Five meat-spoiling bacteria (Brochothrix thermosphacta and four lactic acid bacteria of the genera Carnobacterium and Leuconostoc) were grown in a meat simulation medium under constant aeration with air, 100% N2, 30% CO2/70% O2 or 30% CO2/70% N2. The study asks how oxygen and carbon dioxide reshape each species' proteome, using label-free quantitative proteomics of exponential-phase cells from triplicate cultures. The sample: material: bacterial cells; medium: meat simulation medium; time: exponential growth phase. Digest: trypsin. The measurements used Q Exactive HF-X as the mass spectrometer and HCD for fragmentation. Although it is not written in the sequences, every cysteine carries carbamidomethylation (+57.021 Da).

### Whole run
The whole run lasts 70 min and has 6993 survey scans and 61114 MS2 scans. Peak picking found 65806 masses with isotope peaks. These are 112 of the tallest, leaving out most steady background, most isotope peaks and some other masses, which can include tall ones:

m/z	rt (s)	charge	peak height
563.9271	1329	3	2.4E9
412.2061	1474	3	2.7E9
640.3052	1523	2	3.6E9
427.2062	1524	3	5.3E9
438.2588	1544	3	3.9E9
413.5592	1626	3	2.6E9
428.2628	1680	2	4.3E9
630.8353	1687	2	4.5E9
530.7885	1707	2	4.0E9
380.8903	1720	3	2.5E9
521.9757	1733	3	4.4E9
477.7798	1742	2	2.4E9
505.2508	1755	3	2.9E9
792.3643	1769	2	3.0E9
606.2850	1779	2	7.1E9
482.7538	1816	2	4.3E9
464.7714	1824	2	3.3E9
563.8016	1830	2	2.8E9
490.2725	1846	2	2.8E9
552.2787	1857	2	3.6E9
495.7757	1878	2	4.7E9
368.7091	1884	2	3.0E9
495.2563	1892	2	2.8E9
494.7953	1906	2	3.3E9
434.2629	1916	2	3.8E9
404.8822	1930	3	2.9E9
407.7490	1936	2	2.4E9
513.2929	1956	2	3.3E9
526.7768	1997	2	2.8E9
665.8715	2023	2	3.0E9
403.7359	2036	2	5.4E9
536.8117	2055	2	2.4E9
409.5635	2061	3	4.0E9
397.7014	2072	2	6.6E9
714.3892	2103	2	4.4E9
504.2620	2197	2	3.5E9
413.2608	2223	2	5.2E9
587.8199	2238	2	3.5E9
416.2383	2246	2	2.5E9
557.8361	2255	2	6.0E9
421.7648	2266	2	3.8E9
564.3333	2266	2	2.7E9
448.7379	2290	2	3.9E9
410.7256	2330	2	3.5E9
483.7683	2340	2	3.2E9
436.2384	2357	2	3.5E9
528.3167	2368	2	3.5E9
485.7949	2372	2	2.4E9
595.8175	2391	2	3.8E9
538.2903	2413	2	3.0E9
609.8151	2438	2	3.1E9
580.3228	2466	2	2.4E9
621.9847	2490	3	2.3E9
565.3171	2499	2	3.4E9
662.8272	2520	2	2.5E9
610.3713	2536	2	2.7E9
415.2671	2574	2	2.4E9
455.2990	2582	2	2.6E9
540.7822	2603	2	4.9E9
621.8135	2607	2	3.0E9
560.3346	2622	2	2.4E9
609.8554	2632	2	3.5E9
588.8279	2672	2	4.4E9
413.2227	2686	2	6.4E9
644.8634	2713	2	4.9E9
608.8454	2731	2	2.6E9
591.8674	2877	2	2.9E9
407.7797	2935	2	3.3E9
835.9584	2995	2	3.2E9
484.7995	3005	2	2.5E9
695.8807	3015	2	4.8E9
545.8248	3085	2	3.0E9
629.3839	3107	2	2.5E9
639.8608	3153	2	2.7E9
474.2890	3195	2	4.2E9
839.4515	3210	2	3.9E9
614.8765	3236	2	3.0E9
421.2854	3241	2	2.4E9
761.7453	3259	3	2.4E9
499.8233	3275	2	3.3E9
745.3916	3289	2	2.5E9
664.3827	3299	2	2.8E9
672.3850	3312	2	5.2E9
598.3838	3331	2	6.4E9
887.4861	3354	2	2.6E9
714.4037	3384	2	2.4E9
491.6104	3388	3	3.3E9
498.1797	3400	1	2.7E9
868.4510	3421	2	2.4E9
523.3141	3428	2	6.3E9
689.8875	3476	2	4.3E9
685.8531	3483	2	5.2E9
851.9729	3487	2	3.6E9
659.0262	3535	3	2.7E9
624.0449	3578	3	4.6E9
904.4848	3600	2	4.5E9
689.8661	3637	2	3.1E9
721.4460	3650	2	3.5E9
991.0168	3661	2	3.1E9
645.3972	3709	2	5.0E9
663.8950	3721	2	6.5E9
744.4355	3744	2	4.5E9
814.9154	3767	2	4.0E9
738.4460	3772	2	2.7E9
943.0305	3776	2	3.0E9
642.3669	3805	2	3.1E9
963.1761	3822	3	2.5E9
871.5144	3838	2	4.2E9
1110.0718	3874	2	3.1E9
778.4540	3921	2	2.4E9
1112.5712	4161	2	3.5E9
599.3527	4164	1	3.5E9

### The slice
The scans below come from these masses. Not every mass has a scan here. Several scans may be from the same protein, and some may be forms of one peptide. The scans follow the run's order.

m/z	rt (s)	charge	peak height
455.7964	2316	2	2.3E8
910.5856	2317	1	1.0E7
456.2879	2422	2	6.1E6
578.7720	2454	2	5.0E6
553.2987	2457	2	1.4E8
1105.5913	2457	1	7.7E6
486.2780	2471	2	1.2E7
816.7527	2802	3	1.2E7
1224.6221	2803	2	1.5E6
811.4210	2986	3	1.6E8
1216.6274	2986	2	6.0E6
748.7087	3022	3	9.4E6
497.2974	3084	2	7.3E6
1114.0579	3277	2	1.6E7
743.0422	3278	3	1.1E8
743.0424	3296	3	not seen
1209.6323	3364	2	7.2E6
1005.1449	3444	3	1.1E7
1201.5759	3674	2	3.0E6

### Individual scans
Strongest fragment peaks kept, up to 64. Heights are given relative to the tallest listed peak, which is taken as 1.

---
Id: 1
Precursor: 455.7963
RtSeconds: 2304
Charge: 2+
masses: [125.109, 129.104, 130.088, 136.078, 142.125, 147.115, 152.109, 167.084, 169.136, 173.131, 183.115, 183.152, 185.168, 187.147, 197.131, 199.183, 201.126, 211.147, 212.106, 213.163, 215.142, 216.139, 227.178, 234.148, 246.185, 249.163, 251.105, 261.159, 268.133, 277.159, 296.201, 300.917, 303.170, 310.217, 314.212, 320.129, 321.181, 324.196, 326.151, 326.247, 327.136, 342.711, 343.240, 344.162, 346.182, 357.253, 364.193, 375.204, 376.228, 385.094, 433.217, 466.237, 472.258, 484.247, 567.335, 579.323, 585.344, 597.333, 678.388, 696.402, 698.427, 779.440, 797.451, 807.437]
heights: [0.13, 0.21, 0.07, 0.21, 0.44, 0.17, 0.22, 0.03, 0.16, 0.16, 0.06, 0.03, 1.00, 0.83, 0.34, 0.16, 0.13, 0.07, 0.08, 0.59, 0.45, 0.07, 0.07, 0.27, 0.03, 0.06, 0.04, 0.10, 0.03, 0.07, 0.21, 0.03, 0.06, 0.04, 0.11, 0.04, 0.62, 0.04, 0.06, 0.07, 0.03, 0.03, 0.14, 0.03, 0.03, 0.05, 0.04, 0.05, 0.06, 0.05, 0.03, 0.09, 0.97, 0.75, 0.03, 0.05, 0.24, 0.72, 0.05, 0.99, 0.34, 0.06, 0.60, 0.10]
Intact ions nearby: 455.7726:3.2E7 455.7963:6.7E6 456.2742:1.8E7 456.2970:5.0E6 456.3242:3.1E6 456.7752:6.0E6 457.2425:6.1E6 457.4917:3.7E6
Match: VIILPNNK
Match confidence: 0.99
Labelled peaks: 129.10 is y1-H2O | 130.09 is y1-NH3 | 147.12 is y1 | 185.17 is a2 | 213.16 is b2 | 261.16 is y2 | 326.15 is int PNN | 326.25 is b3 | 375.20 is y3 | 472.26 is y4 | 585.34 is y5 | 698.43 is y6

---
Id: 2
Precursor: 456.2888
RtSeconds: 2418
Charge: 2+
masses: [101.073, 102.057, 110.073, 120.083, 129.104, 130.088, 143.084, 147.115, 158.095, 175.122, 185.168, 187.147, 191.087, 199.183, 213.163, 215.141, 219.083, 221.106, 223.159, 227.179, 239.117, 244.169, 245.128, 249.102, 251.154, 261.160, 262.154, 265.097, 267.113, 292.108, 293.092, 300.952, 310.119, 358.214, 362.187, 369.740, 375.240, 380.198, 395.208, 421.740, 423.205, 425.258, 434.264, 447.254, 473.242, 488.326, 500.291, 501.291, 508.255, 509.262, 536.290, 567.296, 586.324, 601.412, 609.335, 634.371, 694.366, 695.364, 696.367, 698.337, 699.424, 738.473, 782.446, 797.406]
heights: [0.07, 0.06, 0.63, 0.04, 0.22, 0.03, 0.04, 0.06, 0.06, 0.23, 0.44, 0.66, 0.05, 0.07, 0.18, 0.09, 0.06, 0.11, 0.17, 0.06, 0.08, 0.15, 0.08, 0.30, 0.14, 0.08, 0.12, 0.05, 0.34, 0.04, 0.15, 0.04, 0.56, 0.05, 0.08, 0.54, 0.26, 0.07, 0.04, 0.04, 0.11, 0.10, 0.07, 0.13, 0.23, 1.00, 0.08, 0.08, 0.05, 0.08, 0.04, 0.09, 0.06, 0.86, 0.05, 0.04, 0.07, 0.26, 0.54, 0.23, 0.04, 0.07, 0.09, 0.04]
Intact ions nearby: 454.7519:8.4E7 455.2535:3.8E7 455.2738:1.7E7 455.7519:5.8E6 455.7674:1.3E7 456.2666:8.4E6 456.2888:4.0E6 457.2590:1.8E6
Against scan 1, the neutral mass is about 0.99 Da heavier. The peaks in common include scan 1's b2, y1 and y2. Moved by the same mass: that scan's y4 to 473.24, y5 to 586.32.
Match: VIILPN(+0.98)NK
Match confidence: 0.75
Labelled peaks: 129.10 is y1-H2O | 130.09 is y1-NH3 | 147.12 is y1 | 185.17 is a2 | 213.16 is b2 | 261.16 is y2 | 473.24 is y4 | 586.32 is y5

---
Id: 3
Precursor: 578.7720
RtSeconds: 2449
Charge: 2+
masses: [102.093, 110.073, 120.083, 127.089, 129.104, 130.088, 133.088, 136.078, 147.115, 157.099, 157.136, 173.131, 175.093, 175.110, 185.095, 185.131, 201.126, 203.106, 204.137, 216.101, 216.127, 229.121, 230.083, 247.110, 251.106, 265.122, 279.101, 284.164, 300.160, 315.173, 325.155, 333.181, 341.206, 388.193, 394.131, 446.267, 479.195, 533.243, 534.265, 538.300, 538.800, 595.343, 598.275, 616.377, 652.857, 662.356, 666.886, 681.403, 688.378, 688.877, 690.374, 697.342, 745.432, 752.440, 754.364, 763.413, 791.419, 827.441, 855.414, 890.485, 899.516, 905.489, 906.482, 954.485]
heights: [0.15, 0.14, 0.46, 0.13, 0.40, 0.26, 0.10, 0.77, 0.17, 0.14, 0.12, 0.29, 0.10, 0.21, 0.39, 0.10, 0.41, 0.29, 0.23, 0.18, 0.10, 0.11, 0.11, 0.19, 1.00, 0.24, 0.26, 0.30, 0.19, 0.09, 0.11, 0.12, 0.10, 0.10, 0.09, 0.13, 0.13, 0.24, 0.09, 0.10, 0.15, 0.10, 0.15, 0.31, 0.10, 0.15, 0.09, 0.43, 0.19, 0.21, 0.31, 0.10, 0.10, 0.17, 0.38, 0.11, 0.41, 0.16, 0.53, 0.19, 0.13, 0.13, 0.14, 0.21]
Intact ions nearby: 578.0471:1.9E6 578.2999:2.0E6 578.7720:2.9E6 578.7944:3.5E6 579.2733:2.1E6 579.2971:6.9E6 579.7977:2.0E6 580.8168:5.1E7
Match: DDYM(+15.99)GIIEGK
Match confidence: 0.99
Labelled peaks: 129.10 is y1-H2O | 130.09 is y1-NH3 | 136.08 is imm. Y | 147.12 is y1 | 204.14 is y2 | 315.17 is y3-H2O | 333.18 is y3 | 394.13 is b3 | 446.27 is y4 | 616.38 is y6 | 763.41 is y7

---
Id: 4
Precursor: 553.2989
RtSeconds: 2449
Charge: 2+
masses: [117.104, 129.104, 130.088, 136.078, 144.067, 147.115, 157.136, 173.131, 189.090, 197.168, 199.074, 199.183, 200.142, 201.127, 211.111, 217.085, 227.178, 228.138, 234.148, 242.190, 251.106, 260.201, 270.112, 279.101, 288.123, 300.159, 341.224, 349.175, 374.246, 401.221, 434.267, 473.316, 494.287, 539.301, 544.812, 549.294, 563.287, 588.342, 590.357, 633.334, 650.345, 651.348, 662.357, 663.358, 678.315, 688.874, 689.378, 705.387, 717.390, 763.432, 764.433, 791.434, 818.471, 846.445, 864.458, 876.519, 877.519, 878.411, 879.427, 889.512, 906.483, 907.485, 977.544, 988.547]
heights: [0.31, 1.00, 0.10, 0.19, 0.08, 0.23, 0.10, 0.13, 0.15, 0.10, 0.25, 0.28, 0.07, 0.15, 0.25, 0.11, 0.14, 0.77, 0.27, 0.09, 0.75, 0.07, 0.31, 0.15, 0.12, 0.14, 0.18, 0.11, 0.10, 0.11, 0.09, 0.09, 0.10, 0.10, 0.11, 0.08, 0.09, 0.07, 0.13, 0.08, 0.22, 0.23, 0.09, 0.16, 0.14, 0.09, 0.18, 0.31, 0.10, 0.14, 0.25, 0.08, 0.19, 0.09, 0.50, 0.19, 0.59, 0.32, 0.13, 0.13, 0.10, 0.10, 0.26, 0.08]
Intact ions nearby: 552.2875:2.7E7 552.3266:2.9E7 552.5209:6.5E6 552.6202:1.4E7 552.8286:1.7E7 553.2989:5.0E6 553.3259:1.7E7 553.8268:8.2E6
Match: DTAIDGVSISK
Match confidence: 0.99
Labelled peaks: 129.10 is y1-H2O | 130.09 is y1-NH3 | 147.12 is y1 | 189.09 is a2 | 199.07 is b2-H2O | 217.09 is b2 | 234.15 is y2 | 270.11 is b3-H2O | 288.12 is b3 | 300.16 is int AID | 434.27 is y4 | 590.36 is y6 | 705.39 is y7 | 818.47 is y8 | 889.51 is y9
Looks chimeric with: VQLITTVDSK, charge 2, m/z 552.33; its peaks: 228.14 is b2 | 341.22 is b3 | 349.18 is y3 | 549.29 is y5 | 650.35 is y6 | 763.43 is y7 | 876.52 is y8

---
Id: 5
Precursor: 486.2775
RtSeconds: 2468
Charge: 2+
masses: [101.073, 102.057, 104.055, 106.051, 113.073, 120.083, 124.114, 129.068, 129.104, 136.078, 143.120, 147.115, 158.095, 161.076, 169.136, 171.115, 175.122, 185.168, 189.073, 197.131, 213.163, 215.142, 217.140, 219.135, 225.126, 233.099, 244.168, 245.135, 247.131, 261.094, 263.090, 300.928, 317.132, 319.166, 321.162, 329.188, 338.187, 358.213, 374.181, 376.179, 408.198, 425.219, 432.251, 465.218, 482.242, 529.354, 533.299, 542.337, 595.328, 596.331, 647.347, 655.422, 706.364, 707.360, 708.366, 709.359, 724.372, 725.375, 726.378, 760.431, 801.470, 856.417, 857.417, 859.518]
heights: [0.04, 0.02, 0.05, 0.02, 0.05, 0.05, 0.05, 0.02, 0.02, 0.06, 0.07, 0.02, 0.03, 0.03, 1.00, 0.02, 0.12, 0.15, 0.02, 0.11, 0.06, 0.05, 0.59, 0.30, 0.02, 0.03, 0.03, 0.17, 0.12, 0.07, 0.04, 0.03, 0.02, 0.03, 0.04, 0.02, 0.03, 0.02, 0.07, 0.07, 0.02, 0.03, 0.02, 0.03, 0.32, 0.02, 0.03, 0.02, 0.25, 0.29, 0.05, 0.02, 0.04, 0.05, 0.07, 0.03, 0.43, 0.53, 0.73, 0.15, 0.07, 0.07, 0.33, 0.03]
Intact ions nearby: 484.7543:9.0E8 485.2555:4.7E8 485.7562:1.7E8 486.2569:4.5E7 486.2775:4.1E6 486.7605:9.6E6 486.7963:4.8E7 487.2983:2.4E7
Match: GMQLALNPK
Match confidence: 0.90
Labelled peaks: 101.07 is imm. Q | 104.06 is imm. M | 129.10 is y1-H2O | 147.12 is y1 | 161.08 is a2 | 189.07 is b2 | 244.17 is y2 | 317.13 is b3 | 358.21 is y3 | 542.34 is y5 | 596.33 is b6-H2O | 655.42 is y6
Looks chimeric with: LMEIGSYR, charge 2, m/z 484.75; its peaks: 175.12 is y1 | 245.14 is b2 | 338.19 is y2 | 374.18 is b3 | 425.22 is y3 | 482.24 is y4 | 595.33 is y5 | 724.37 is y6

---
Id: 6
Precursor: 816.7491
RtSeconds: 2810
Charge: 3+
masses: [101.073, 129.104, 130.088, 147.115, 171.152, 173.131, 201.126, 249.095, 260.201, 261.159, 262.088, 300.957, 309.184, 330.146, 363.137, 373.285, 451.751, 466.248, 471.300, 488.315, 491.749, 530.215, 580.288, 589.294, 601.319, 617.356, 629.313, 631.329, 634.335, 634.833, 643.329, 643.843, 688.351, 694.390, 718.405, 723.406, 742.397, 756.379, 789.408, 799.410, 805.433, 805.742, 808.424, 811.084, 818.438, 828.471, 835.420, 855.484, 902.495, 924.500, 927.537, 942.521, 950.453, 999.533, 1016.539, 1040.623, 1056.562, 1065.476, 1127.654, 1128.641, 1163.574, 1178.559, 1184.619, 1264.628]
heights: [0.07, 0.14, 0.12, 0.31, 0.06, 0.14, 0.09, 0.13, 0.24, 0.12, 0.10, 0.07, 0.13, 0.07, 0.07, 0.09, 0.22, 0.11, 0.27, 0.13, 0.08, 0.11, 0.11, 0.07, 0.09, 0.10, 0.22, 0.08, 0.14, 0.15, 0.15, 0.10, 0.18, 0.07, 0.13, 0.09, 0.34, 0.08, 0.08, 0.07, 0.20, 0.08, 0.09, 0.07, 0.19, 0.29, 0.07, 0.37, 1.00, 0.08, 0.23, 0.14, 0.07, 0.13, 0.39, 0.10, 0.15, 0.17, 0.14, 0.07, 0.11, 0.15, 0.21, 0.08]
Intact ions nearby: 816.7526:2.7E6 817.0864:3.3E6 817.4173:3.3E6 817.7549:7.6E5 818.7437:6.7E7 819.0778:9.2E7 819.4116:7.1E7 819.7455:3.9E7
Match: SLGAHYIISGGQTM(+15.99)NPSTEDILK
Match confidence: 0.99
Labelled peaks: 101.07 is imm. Q | 129.10 is y1-H2O | 130.09 is y1-NH3 | 147.12 is y1 | 173.13 is a2 | 201.13 is b2 | 249.10 is int TM(+15.99) | 260.20 is y2 | 262.09 is int M(+15.99)N | 309.18 is y5^2 | 330.15 is int SGGQ | 363.14 is int TM(+15.99)N | 373.29 is y3 | 451.75 is y8^2 | 466.25 is b5 | 488.32 is y4 | 530.22 is int PSTED | 601.32 is a6 | 617.36 is y5 | 629.31 is b6 | 634.34 is b13-H2O^2 | 634.83 is b13-NH3^2 | 718.41 is y6 | 742.40 is b7 | 805.43 is y7 | 811.08 is precursor-NH3^3 | 855.48 is b8 | 902.50 is y8 | 924.50 is b9-H2O | 942.52 is b9 | 999.53 is b10 | 1016.54 is y9 | 1056.56 is b11 | 1163.57 is y10 | 1184.62 is b12 | 1264.63 is y11
Looks chimeric with: STGPYSLVTQQPLGGK, charge 2, m/z 816.95; its peaks: 261.16 is y3 | 471.30 is y5 | 828.47 is y8 | 927.54 is y9 | 1040.62 is y10 | 1127.65 is y11

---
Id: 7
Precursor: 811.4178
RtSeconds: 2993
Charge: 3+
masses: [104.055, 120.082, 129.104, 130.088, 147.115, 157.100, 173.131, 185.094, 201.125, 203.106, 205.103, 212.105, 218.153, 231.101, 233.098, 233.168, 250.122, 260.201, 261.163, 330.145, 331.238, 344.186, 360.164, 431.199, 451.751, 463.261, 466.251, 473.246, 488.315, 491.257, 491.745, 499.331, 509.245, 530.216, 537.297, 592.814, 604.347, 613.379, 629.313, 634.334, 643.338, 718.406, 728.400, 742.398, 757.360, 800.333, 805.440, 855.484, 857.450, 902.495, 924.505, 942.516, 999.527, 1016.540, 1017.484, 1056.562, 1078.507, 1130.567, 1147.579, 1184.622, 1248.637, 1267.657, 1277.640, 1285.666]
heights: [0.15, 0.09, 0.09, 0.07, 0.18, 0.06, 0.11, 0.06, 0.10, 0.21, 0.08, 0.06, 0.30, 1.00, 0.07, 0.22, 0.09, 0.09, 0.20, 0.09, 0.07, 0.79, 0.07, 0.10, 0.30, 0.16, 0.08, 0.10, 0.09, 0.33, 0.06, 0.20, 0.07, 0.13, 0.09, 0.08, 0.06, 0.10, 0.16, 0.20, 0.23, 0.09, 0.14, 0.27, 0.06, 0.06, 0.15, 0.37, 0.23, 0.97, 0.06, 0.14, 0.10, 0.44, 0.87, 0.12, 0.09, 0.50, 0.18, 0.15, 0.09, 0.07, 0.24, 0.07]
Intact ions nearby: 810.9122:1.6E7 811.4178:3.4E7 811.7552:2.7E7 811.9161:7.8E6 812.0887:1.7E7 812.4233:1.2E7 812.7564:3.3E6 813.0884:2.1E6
Compared with scan 6, the neutral mass is about 15.99 Da lighter. Shared peaks include scan 6's y1, y2, y4, y6, y7, y8, y8^2 and y9. Shifted by that mass: scan 6's y10 to 1147.58, y11 to 1248.64.
Match: SLGAHYIISGGQTMNPSTEDILK
Match confidence: 0.99
Labelled peaks: 104.06 is imm. M | 129.10 is y1-H2O | 130.09 is y1-NH3 | 147.12 is y1 | 157.10 is int PS-CO | 173.13 is a2 | 185.09 is int PS | 201.13 is b2 | 205.10 is int TM-CO | 212.11 is int NP | 233.10 is int TM | 260.20 is y2 | 330.15 is int SGGQ | 451.75 is y8^2 | 466.25 is b5 | 488.32 is y4 | 530.22 is int PSTED | 592.81 is b12^2 | 629.31 is b6 | 634.33 is b13-H2O^2 | 643.34 is b13^2 | 718.41 is y6 | 742.40 is b7 | 805.44 is y7 | 855.48 is b8 | 902.50 is y8 | 924.51 is b9-H2O | 942.52 is b9 | 1016.54 is y9 | 1056.56 is b11 | 1078.51 is b21-NH3^2 | 1147.58 is y10 | 1184.62 is b12 | 1248.64 is y11 | 1267.66 is b13-H2O | 1285.67 is b13
Looks chimeric with: TELFICEDNPAIAK, charge 2, m/z 810.92; its peaks: 218.15 is y2 | 231.10 is b2 | 331.24 is y3 | 344.19 is b3 | 491.26 is b4 | 499.33 is y5 | 613.38 is y6 | 728.40 is y7 | 857.45 is y8 | 1017.48 is y9 | 1130.57 is y10 | 1277.64 is y11

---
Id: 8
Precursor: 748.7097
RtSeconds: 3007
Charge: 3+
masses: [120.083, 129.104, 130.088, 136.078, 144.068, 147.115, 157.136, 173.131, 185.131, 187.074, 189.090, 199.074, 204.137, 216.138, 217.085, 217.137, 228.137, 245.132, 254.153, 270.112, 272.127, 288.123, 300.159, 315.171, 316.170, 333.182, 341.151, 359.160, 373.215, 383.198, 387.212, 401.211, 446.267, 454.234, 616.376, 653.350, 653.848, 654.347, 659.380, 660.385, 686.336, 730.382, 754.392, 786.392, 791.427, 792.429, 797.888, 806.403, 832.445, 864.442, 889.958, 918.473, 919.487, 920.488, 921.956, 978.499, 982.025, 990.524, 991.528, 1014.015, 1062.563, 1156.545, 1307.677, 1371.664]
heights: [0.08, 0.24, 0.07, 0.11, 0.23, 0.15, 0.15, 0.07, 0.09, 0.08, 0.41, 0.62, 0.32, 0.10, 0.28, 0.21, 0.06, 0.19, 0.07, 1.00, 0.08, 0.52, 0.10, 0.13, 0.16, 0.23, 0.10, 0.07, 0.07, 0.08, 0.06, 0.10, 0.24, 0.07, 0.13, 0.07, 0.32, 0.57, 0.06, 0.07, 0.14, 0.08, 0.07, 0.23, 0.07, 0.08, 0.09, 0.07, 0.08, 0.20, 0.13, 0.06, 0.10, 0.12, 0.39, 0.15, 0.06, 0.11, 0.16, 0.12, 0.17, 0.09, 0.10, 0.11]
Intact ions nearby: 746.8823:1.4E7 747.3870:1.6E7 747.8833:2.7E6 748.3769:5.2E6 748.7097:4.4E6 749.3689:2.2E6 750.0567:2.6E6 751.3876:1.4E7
Match: DTAIDGVSISKDDYM(+15.99)GIIEGK as its M+1 isotope
Match confidence: 0.99
Labelled peaks: 129.10 is y1-H2O | 130.09 is y1-NH3 | 136.08 is imm. Y | 147.12 is y1 | 157.14 is int AI-CO | 185.13 is int AI | 187.07 is int EG | 189.09 is a2 | 199.07 is b2-H2O | 204.14 is y2 | 216.14 is int SK | 217.09 is b2 | 270.11 is b3-H2O | 272.13 is int DGV | 288.12 is b3 | 300.16 is int AID | 315.17 is y3-H2O | 333.18 is y3 | 359.16 is int KDD | 373.22 is a4 | 383.20 is b4-H2O | 401.21 is b4 | 446.27 is y4 | 616.38 is y6 | 686.34 is y12^2 | 754.39 is y14-CH4SO^2 | 786.39 is y14^2 | 832.45 is y16-CH4SO^2 | 864.44 is y16^2 | 889.96 is y17-CH4SO^2 | 921.96 is y17^2 | 978.50 is y18^2 | 982.03 is y19-CH4SO^2 | 1014.02 is y19^2 | 1156.55 is y10 | 1371.66 is y12

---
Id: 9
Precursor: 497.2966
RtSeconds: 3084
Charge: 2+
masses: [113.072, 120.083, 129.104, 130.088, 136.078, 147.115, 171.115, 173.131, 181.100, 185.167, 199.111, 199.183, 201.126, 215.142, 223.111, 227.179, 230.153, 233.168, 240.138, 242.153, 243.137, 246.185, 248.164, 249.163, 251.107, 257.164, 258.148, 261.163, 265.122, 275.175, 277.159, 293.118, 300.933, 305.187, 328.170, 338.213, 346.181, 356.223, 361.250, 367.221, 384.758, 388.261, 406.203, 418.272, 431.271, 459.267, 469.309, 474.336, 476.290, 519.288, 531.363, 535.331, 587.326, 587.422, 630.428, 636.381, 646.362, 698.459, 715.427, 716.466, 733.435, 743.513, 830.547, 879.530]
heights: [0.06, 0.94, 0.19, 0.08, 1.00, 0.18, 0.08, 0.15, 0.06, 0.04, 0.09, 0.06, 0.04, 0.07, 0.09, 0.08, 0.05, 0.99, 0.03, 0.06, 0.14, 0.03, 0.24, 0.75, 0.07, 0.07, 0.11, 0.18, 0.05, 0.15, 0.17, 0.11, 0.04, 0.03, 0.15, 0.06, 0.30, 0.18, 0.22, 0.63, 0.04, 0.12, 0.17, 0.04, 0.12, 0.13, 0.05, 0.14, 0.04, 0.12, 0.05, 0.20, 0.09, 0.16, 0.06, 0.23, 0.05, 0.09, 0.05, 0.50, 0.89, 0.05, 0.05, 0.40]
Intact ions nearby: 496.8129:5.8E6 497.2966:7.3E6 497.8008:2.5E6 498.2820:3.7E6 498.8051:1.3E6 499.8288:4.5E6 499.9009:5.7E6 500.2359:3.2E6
Match: LFPTFIQK
Match confidence: 0.90
Labelled peaks: 120.08 is imm. F | 129.10 is y1-H2O | 130.09 is y1-NH3 | 147.12 is y1 | 171.12 is int PT-CO | 181.10 is int PT-H2O | 199.11 is int PT | 233.17 is a2 | 242.15 is int IQ | 257.16 is y2-H2O | 258.15 is y2-NH3 | 261.16 is b2 | 275.18 is y2 | 328.17 is int FPT-H2O | 346.18 is int FPT | 367.22 is y6^2 | 388.26 is y3 | 431.27 is a4 | 459.27 is b4 | 535.33 is y4 | 587.33 is int PTFIQ | 636.38 is y5 | 715.43 is y6-H2O | 733.44 is y6
Looks chimeric with: IYELLLTK, charge 2, m/z 496.81; its peaks: 248.16 is y2 | 277.16 is b2 | 361.25 is y3 | 406.20 is b3 | 474.34 is y4 | 519.29 is b4 | 587.42 is y5 | 716.47 is y6 | 879.53 is y7

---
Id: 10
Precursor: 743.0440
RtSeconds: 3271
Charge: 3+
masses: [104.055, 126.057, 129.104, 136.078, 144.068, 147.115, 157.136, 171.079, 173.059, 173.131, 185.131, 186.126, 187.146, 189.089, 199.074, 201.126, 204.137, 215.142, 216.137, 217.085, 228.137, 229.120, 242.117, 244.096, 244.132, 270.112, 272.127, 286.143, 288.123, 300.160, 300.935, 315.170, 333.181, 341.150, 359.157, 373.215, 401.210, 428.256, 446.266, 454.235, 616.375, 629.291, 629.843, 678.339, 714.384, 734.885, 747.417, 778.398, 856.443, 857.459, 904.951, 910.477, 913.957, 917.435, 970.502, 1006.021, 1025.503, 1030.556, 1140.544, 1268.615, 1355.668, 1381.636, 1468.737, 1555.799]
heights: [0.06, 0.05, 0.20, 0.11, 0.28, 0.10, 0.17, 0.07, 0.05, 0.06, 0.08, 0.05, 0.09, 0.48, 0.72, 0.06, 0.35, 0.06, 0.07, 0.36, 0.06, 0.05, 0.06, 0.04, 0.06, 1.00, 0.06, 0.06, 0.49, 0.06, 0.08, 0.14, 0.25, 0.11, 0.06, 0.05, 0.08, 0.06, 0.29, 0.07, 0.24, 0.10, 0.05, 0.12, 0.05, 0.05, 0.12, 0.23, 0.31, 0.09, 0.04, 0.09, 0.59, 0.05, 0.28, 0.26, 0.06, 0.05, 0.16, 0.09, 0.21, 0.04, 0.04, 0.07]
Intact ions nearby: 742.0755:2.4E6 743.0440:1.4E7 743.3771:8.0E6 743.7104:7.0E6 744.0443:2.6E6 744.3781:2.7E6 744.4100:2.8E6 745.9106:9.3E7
Compared with scan 4, the neutral mass is about 1121.53 Da heavier. Shared peaks include scan 4's b2, b3 and y1. Moved by the same mass: that scan's y2 to 1355.67 (y12 here), y4 to 1555.80 (y14 here).
Match: DTAIDGVSISKDDYMGIIEGK
Match confidence: 0.99
Labelled peaks: 104.06 is imm. M | 129.10 is y1-H2O | 136.08 is imm. Y | 147.12 is y1 | 157.14 is int AI-CO | 173.06 is int DG | 173.13 is int SI-CO | 185.13 is int AI | 186.13 is y2-H2O | 189.09 is a2 | 199.07 is b2-H2O | 201.13 is int SI | 204.14 is y2 | 216.14 is int SK | 217.09 is b2 | 229.12 is int ID | 244.13 is int KD | 270.11 is b3-H2O | 272.13 is int DGV | 286.14 is int IDG | 288.12 is b3 | 300.16 is int AID | 315.17 is y3-H2O | 333.18 is y3 | 373.22 is a4 | 401.21 is b4 | 428.26 is y4-H2O | 446.27 is y4 | 616.38 is y6 | 678.34 is y12^2 | 734.89 is y13^2 | 747.42 is y7 | 778.40 is y14^2 | 856.44 is y16^2 | 904.95 is y17-H2O^2 | 910.48 is y8 | 913.96 is y17^2 | 970.50 is y18^2 | 1006.02 is y19^2 | 1025.50 is y9 | 1140.54 is y10 | 1355.67 is y12 | 1555.80 is y14

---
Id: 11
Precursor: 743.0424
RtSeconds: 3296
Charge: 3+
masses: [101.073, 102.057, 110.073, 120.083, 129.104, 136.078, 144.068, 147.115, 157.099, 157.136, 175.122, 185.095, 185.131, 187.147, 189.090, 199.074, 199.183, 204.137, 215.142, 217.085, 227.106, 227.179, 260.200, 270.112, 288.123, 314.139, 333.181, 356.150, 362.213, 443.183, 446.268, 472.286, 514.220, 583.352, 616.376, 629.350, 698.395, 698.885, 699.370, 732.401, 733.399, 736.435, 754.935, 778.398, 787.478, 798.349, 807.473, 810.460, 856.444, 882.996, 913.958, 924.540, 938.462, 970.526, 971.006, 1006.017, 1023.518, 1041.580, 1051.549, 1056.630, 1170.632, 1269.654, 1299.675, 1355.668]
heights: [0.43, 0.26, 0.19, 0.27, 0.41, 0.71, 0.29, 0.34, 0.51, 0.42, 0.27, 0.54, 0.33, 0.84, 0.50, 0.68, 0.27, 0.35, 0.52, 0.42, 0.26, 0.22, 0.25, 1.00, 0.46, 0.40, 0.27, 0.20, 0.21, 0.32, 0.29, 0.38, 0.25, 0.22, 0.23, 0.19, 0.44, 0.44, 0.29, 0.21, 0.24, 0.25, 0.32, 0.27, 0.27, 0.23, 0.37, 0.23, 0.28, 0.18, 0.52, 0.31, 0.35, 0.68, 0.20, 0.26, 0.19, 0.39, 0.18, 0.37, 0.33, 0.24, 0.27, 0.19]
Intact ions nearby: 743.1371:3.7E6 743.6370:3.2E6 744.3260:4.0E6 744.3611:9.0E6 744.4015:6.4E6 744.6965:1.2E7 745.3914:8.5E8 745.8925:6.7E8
The same precursor as scan 10 and at about the same time. The peaks in common include scan 10's y3, y4, y6, y12, y14^2, y16^2, y17^2 and y19^2.
Match: DTAIDGVSISKDDYMGIIEGK
Match confidence: 0.99
Labelled peaks: 102.06 is imm. E | 129.10 is y1-H2O | 136.08 is imm. Y | 147.12 is y1 | 189.09 is a2 | 199.07 is b2-H2O | 204.14 is y2 | 217.09 is b2 | 270.11 is b3-H2O | 288.12 is b3 | 333.18 is y3 | 446.27 is y4 | 616.38 is y6 | 778.40 is y14^2 | 856.44 is y16^2 | 913.96 is y17^2 | 1006.02 is y19^2 | 1355.67 is y12
Looks chimeric with: SPEEAYAYLEALK, charge 2, m/z 742.38; its peaks: 185.10 is b2 | 260.20 is y2 | 314.14 is b3 | 443.18 is b4 | 514.22 is b5 | 736.44 is y6 | 807.47 is y7 | 1041.58 is y9

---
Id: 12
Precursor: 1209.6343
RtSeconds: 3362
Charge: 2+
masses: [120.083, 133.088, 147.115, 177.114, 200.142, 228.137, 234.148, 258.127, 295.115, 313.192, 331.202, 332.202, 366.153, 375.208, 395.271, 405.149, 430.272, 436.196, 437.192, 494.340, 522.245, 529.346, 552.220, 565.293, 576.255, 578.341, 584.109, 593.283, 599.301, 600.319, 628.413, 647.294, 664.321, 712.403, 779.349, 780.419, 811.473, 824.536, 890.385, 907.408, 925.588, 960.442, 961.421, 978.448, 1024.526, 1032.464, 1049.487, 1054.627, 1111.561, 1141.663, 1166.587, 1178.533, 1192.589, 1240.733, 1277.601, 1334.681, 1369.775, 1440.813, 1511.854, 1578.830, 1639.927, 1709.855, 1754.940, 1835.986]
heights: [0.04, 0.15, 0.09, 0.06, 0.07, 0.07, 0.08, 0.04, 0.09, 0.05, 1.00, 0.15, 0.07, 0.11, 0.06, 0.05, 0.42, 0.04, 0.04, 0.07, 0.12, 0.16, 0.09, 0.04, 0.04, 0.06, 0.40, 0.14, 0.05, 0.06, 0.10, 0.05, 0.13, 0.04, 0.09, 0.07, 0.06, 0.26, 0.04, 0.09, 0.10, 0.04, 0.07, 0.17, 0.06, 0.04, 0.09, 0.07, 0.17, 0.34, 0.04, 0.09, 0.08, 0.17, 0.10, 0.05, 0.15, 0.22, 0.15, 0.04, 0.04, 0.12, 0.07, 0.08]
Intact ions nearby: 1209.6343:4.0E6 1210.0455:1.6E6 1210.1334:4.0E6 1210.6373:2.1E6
Match: NIFM(+15.99)AADQAAEVSETPVVVVPSK
Match confidence: 0.99
Labelled peaks: 120.08 is imm. F | 147.12 is y1 | 200.14 is a2 | 228.14 is b2 | 234.15 is y2 | 295.12 is int FM(+15.99) | 313.19 is y3-H2O | 331.20 is y3 | 366.15 is int FM(+15.99)A | 375.21 is b3 | 395.27 is int PVVV | 405.15 is int M(+15.99)AAD | 430.27 is y4 | 437.19 is int FM(+15.99)AA | 494.34 is int PVVVV | 522.25 is b4 | 529.35 is y5 | 576.26 is b5-NH3 | 593.28 is b5 | 600.32 is b6-CH4SO | 628.41 is y6 | 647.29 is b6-NH3 | 664.32 is b6 | 712.40 is y14-NH3^2 | 779.35 is b7 | 824.54 is y8 | 890.39 is b8-NH3 | 907.41 is b8 | 925.59 is y9 | 960.44 is b9-H2O | 961.42 is b9-NH3 | 978.45 is b9 | 1032.46 is b10-NH3 | 1049.49 is b10 | 1054.63 is y10 | 1141.66 is y11 | 1178.53 is b11 | 1240.73 is y12 | 1277.60 is b12 | 1369.78 is y13 | 1440.81 is y14 | 1511.85 is y15 | 1639.93 is y16 | 1754.94 is y17

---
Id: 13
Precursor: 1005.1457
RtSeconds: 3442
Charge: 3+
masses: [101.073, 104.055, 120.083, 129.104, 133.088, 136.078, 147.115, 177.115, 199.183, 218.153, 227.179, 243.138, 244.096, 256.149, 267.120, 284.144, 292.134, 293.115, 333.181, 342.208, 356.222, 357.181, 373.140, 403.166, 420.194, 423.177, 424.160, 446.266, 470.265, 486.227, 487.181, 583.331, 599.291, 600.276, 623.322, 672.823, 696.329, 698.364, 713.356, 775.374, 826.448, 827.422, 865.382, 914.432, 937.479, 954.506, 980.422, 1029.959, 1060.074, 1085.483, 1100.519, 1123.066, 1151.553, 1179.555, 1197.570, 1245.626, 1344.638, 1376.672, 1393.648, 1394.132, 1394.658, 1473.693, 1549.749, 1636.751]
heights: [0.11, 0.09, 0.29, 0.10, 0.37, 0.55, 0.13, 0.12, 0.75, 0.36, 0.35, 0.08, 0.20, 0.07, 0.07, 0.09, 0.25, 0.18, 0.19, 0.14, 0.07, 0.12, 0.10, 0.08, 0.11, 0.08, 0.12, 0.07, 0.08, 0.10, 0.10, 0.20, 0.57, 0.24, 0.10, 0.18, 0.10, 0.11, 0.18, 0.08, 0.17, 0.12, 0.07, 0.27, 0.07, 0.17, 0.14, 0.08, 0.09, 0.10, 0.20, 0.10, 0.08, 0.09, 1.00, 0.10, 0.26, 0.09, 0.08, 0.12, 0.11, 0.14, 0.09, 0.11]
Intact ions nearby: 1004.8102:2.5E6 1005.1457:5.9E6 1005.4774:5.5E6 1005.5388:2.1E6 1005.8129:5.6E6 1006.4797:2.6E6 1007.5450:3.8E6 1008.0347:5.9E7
Match: ILDQENIQYQMYEFPWSEDHIDAK as its M+1 isotope
Match confidence: 0.99
Labelled peaks: 101.07 is imm. Q | 104.06 is imm. M | 120.08 is imm. F | 129.10 is y1-H2O | 136.08 is imm. Y | 147.12 is y1 | 199.18 is a2 | 218.15 is y2 | 227.18 is b2 | 244.10 is int DQ | 256.15 is int PW-CO | 284.14 is int PW | 292.13 is int QY | 293.12 is int YE | 333.18 is y3 | 342.21 is b3 | 357.18 is int LDQ | 373.14 is int DQE | 403.17 is int WSE | 420.19 is int QYQ | 423.18 is int YQM | 424.16 is int MYE | 446.27 is y4 | 470.27 is b4 | 486.23 is int LDQE | 583.33 is y5 | 599.29 is y10^2 | 672.82 is y11^2 | 696.33 is b6-NH3 | 698.36 is y6 | 713.36 is b6 | 826.45 is b7 | 914.43 is y8 | 937.48 is b8-NH3 | 954.51 is b8 | 1029.96 is y16^2 | 1085.48 is y17-NH3^2 | 1100.52 is y9 | 1179.56 is y10-H2O | 1197.57 is y10 | 1245.63 is b10 | 1344.64 is y11 | 1376.67 is b11 | 1473.69 is y12 | 1636.75 is y13

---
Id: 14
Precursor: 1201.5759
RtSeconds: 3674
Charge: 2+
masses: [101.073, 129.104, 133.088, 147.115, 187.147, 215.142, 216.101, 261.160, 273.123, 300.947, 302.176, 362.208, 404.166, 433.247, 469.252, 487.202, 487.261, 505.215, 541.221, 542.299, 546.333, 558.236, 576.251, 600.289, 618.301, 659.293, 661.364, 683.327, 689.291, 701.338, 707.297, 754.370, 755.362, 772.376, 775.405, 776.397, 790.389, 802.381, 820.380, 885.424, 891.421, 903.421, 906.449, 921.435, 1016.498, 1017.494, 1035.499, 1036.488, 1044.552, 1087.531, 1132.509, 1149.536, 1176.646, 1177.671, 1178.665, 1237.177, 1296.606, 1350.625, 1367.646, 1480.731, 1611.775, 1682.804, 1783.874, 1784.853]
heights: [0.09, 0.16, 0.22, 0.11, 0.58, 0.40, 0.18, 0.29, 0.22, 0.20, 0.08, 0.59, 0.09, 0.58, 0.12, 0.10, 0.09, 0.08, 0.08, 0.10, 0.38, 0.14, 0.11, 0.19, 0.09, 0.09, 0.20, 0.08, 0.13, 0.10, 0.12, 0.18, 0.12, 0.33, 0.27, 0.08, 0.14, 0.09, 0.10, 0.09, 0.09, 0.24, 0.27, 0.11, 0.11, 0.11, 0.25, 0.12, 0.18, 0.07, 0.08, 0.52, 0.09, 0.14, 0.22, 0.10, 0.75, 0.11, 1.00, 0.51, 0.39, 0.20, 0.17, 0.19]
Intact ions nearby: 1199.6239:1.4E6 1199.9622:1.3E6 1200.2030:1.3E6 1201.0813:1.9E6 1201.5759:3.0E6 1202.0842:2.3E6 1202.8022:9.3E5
Match: TISQGMTAMLAFNEMNDLATNK as its M+1 isotope
Match confidence: 0.90
Labelled peaks: 101.07 is imm. Q | 129.10 is y1-H2O | 147.12 is y1 | 187.15 is a2 | 215.14 is b2 | 216.10 is int SQ | 261.16 is y2 | 273.12 is int SQG | 302.18 is b3 | 362.21 is y3 | 404.17 is int SQGM | 433.25 is y4 | 469.25 is b5-H2O | 487.26 is b5 | 546.33 is y5 | 600.29 is b6-H2O | 618.30 is b6 | 661.36 is y6 | 701.34 is b7-H2O | 772.38 is b8-H2O | 775.41 is y7 | 790.39 is b8 | 903.42 is b9-H2O | 906.45 is y8 | 921.44 is b9 | 1016.50 is b10-H2O | 1017.49 is b10-NH3 | 1035.50 is y9 | 1132.51 is y10-NH3 | 1149.54 is y10 | 1296.61 is y11 | 1350.63 is y12-NH3 | 1367.65 is y12 | 1480.73 is y13 | 1611.78 is y14 | 1682.80 is y15 | 1783.87 is y16

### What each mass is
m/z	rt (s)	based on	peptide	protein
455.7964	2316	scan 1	VIILPNNK	DhaL domain-containing protein (A0A2R8A0M3)
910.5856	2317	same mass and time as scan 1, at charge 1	VIILPNNK	DhaL domain-containing protein (A0A2R8A0M3)
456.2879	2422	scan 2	VIILPN(+0.98)NK (uncertain)	DhaL domain-containing protein (A0A2R8A0M3), if the peptide is right
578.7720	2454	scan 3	DDYM(+15.99)GIIEGK	DhaL domain-containing protein (A0A2R8A0M3)
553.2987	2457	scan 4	DTAIDGVSISK	DhaL domain-containing protein (A0A2R8A0M3)
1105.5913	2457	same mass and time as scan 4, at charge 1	DTAIDGVSISK	DhaL domain-containing protein (A0A2R8A0M3)
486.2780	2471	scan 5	GMQLALNPK	Cys-tRNA(Pro)/Cys-tRNA(Cys) deacylase (A0A2R8A1S7)
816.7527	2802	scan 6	SLGAHYIISGGQTM(+15.99)NPSTEDILK	DhaL domain-containing protein (A0A2R8A0M3)
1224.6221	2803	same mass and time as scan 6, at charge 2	SLGAHYIISGGQTM(+15.99)NPSTEDILK	DhaL domain-containing protein (A0A2R8A0M3)
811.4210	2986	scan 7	SLGAHYIISGGQTMNPSTEDILK	DhaL domain-containing protein (A0A2R8A0M3)
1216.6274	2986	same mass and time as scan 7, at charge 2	SLGAHYIISGGQTMNPSTEDILK	DhaL domain-containing protein (A0A2R8A0M3)
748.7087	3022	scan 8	DTAIDGVSISKDDYM(+15.99)GIIEGK as its M+1 isotope	DhaL domain-containing protein (A0A2R8A0M3)
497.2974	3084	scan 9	LFPTFIQK	Cys-tRNA(Pro)/Cys-tRNA(Cys) deacylase (A0A2R8A1S7)
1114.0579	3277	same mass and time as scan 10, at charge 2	DTAIDGVSISKDDYMGIIEGK	DhaL domain-containing protein (A0A2R8A0M3)
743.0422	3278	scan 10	DTAIDGVSISKDDYMGIIEGK	DhaL domain-containing protein (A0A2R8A0M3)
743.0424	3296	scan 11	DTAIDGVSISKDDYMGIIEGK	DhaL domain-containing protein (A0A2R8A0M3)
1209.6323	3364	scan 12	NIFM(+15.99)AADQAAEVSETPVVVVPSK	DhaL domain-containing protein (A0A2R8A0M3)
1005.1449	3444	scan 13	ILDQENIQYQMYEFPWSEDHIDAK as its M+1 isotope	Cys-tRNA(Pro)/Cys-tRNA(Cys) deacylase (A0A2R8A1S7)
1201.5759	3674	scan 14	TISQGMTAMLAFNEMNDLATNK as its M+1 isotope	DhaL domain-containing protein (A0A2R8A0M3)

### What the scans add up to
- Scans 1, 3, 4, 6, 7, 8, 10, 11, 12 and 14: 7 peptides of DhaL domain-containing protein (CKN69_10815, A0A2R8A0M3). These scans cover residues 359-381, 391-443 and 464-484 of its 557 residues. Scan 2 may belong here too.
- Scans 5, 9 and 13: 3 peptides of Cys-tRNA(Pro)/Cys-tRNA(Cys) deacylase (CKN69_12885, A0A2R8A1S7). These scans cover residues 14-37, 115-122 and 138-146 of its 161 residues.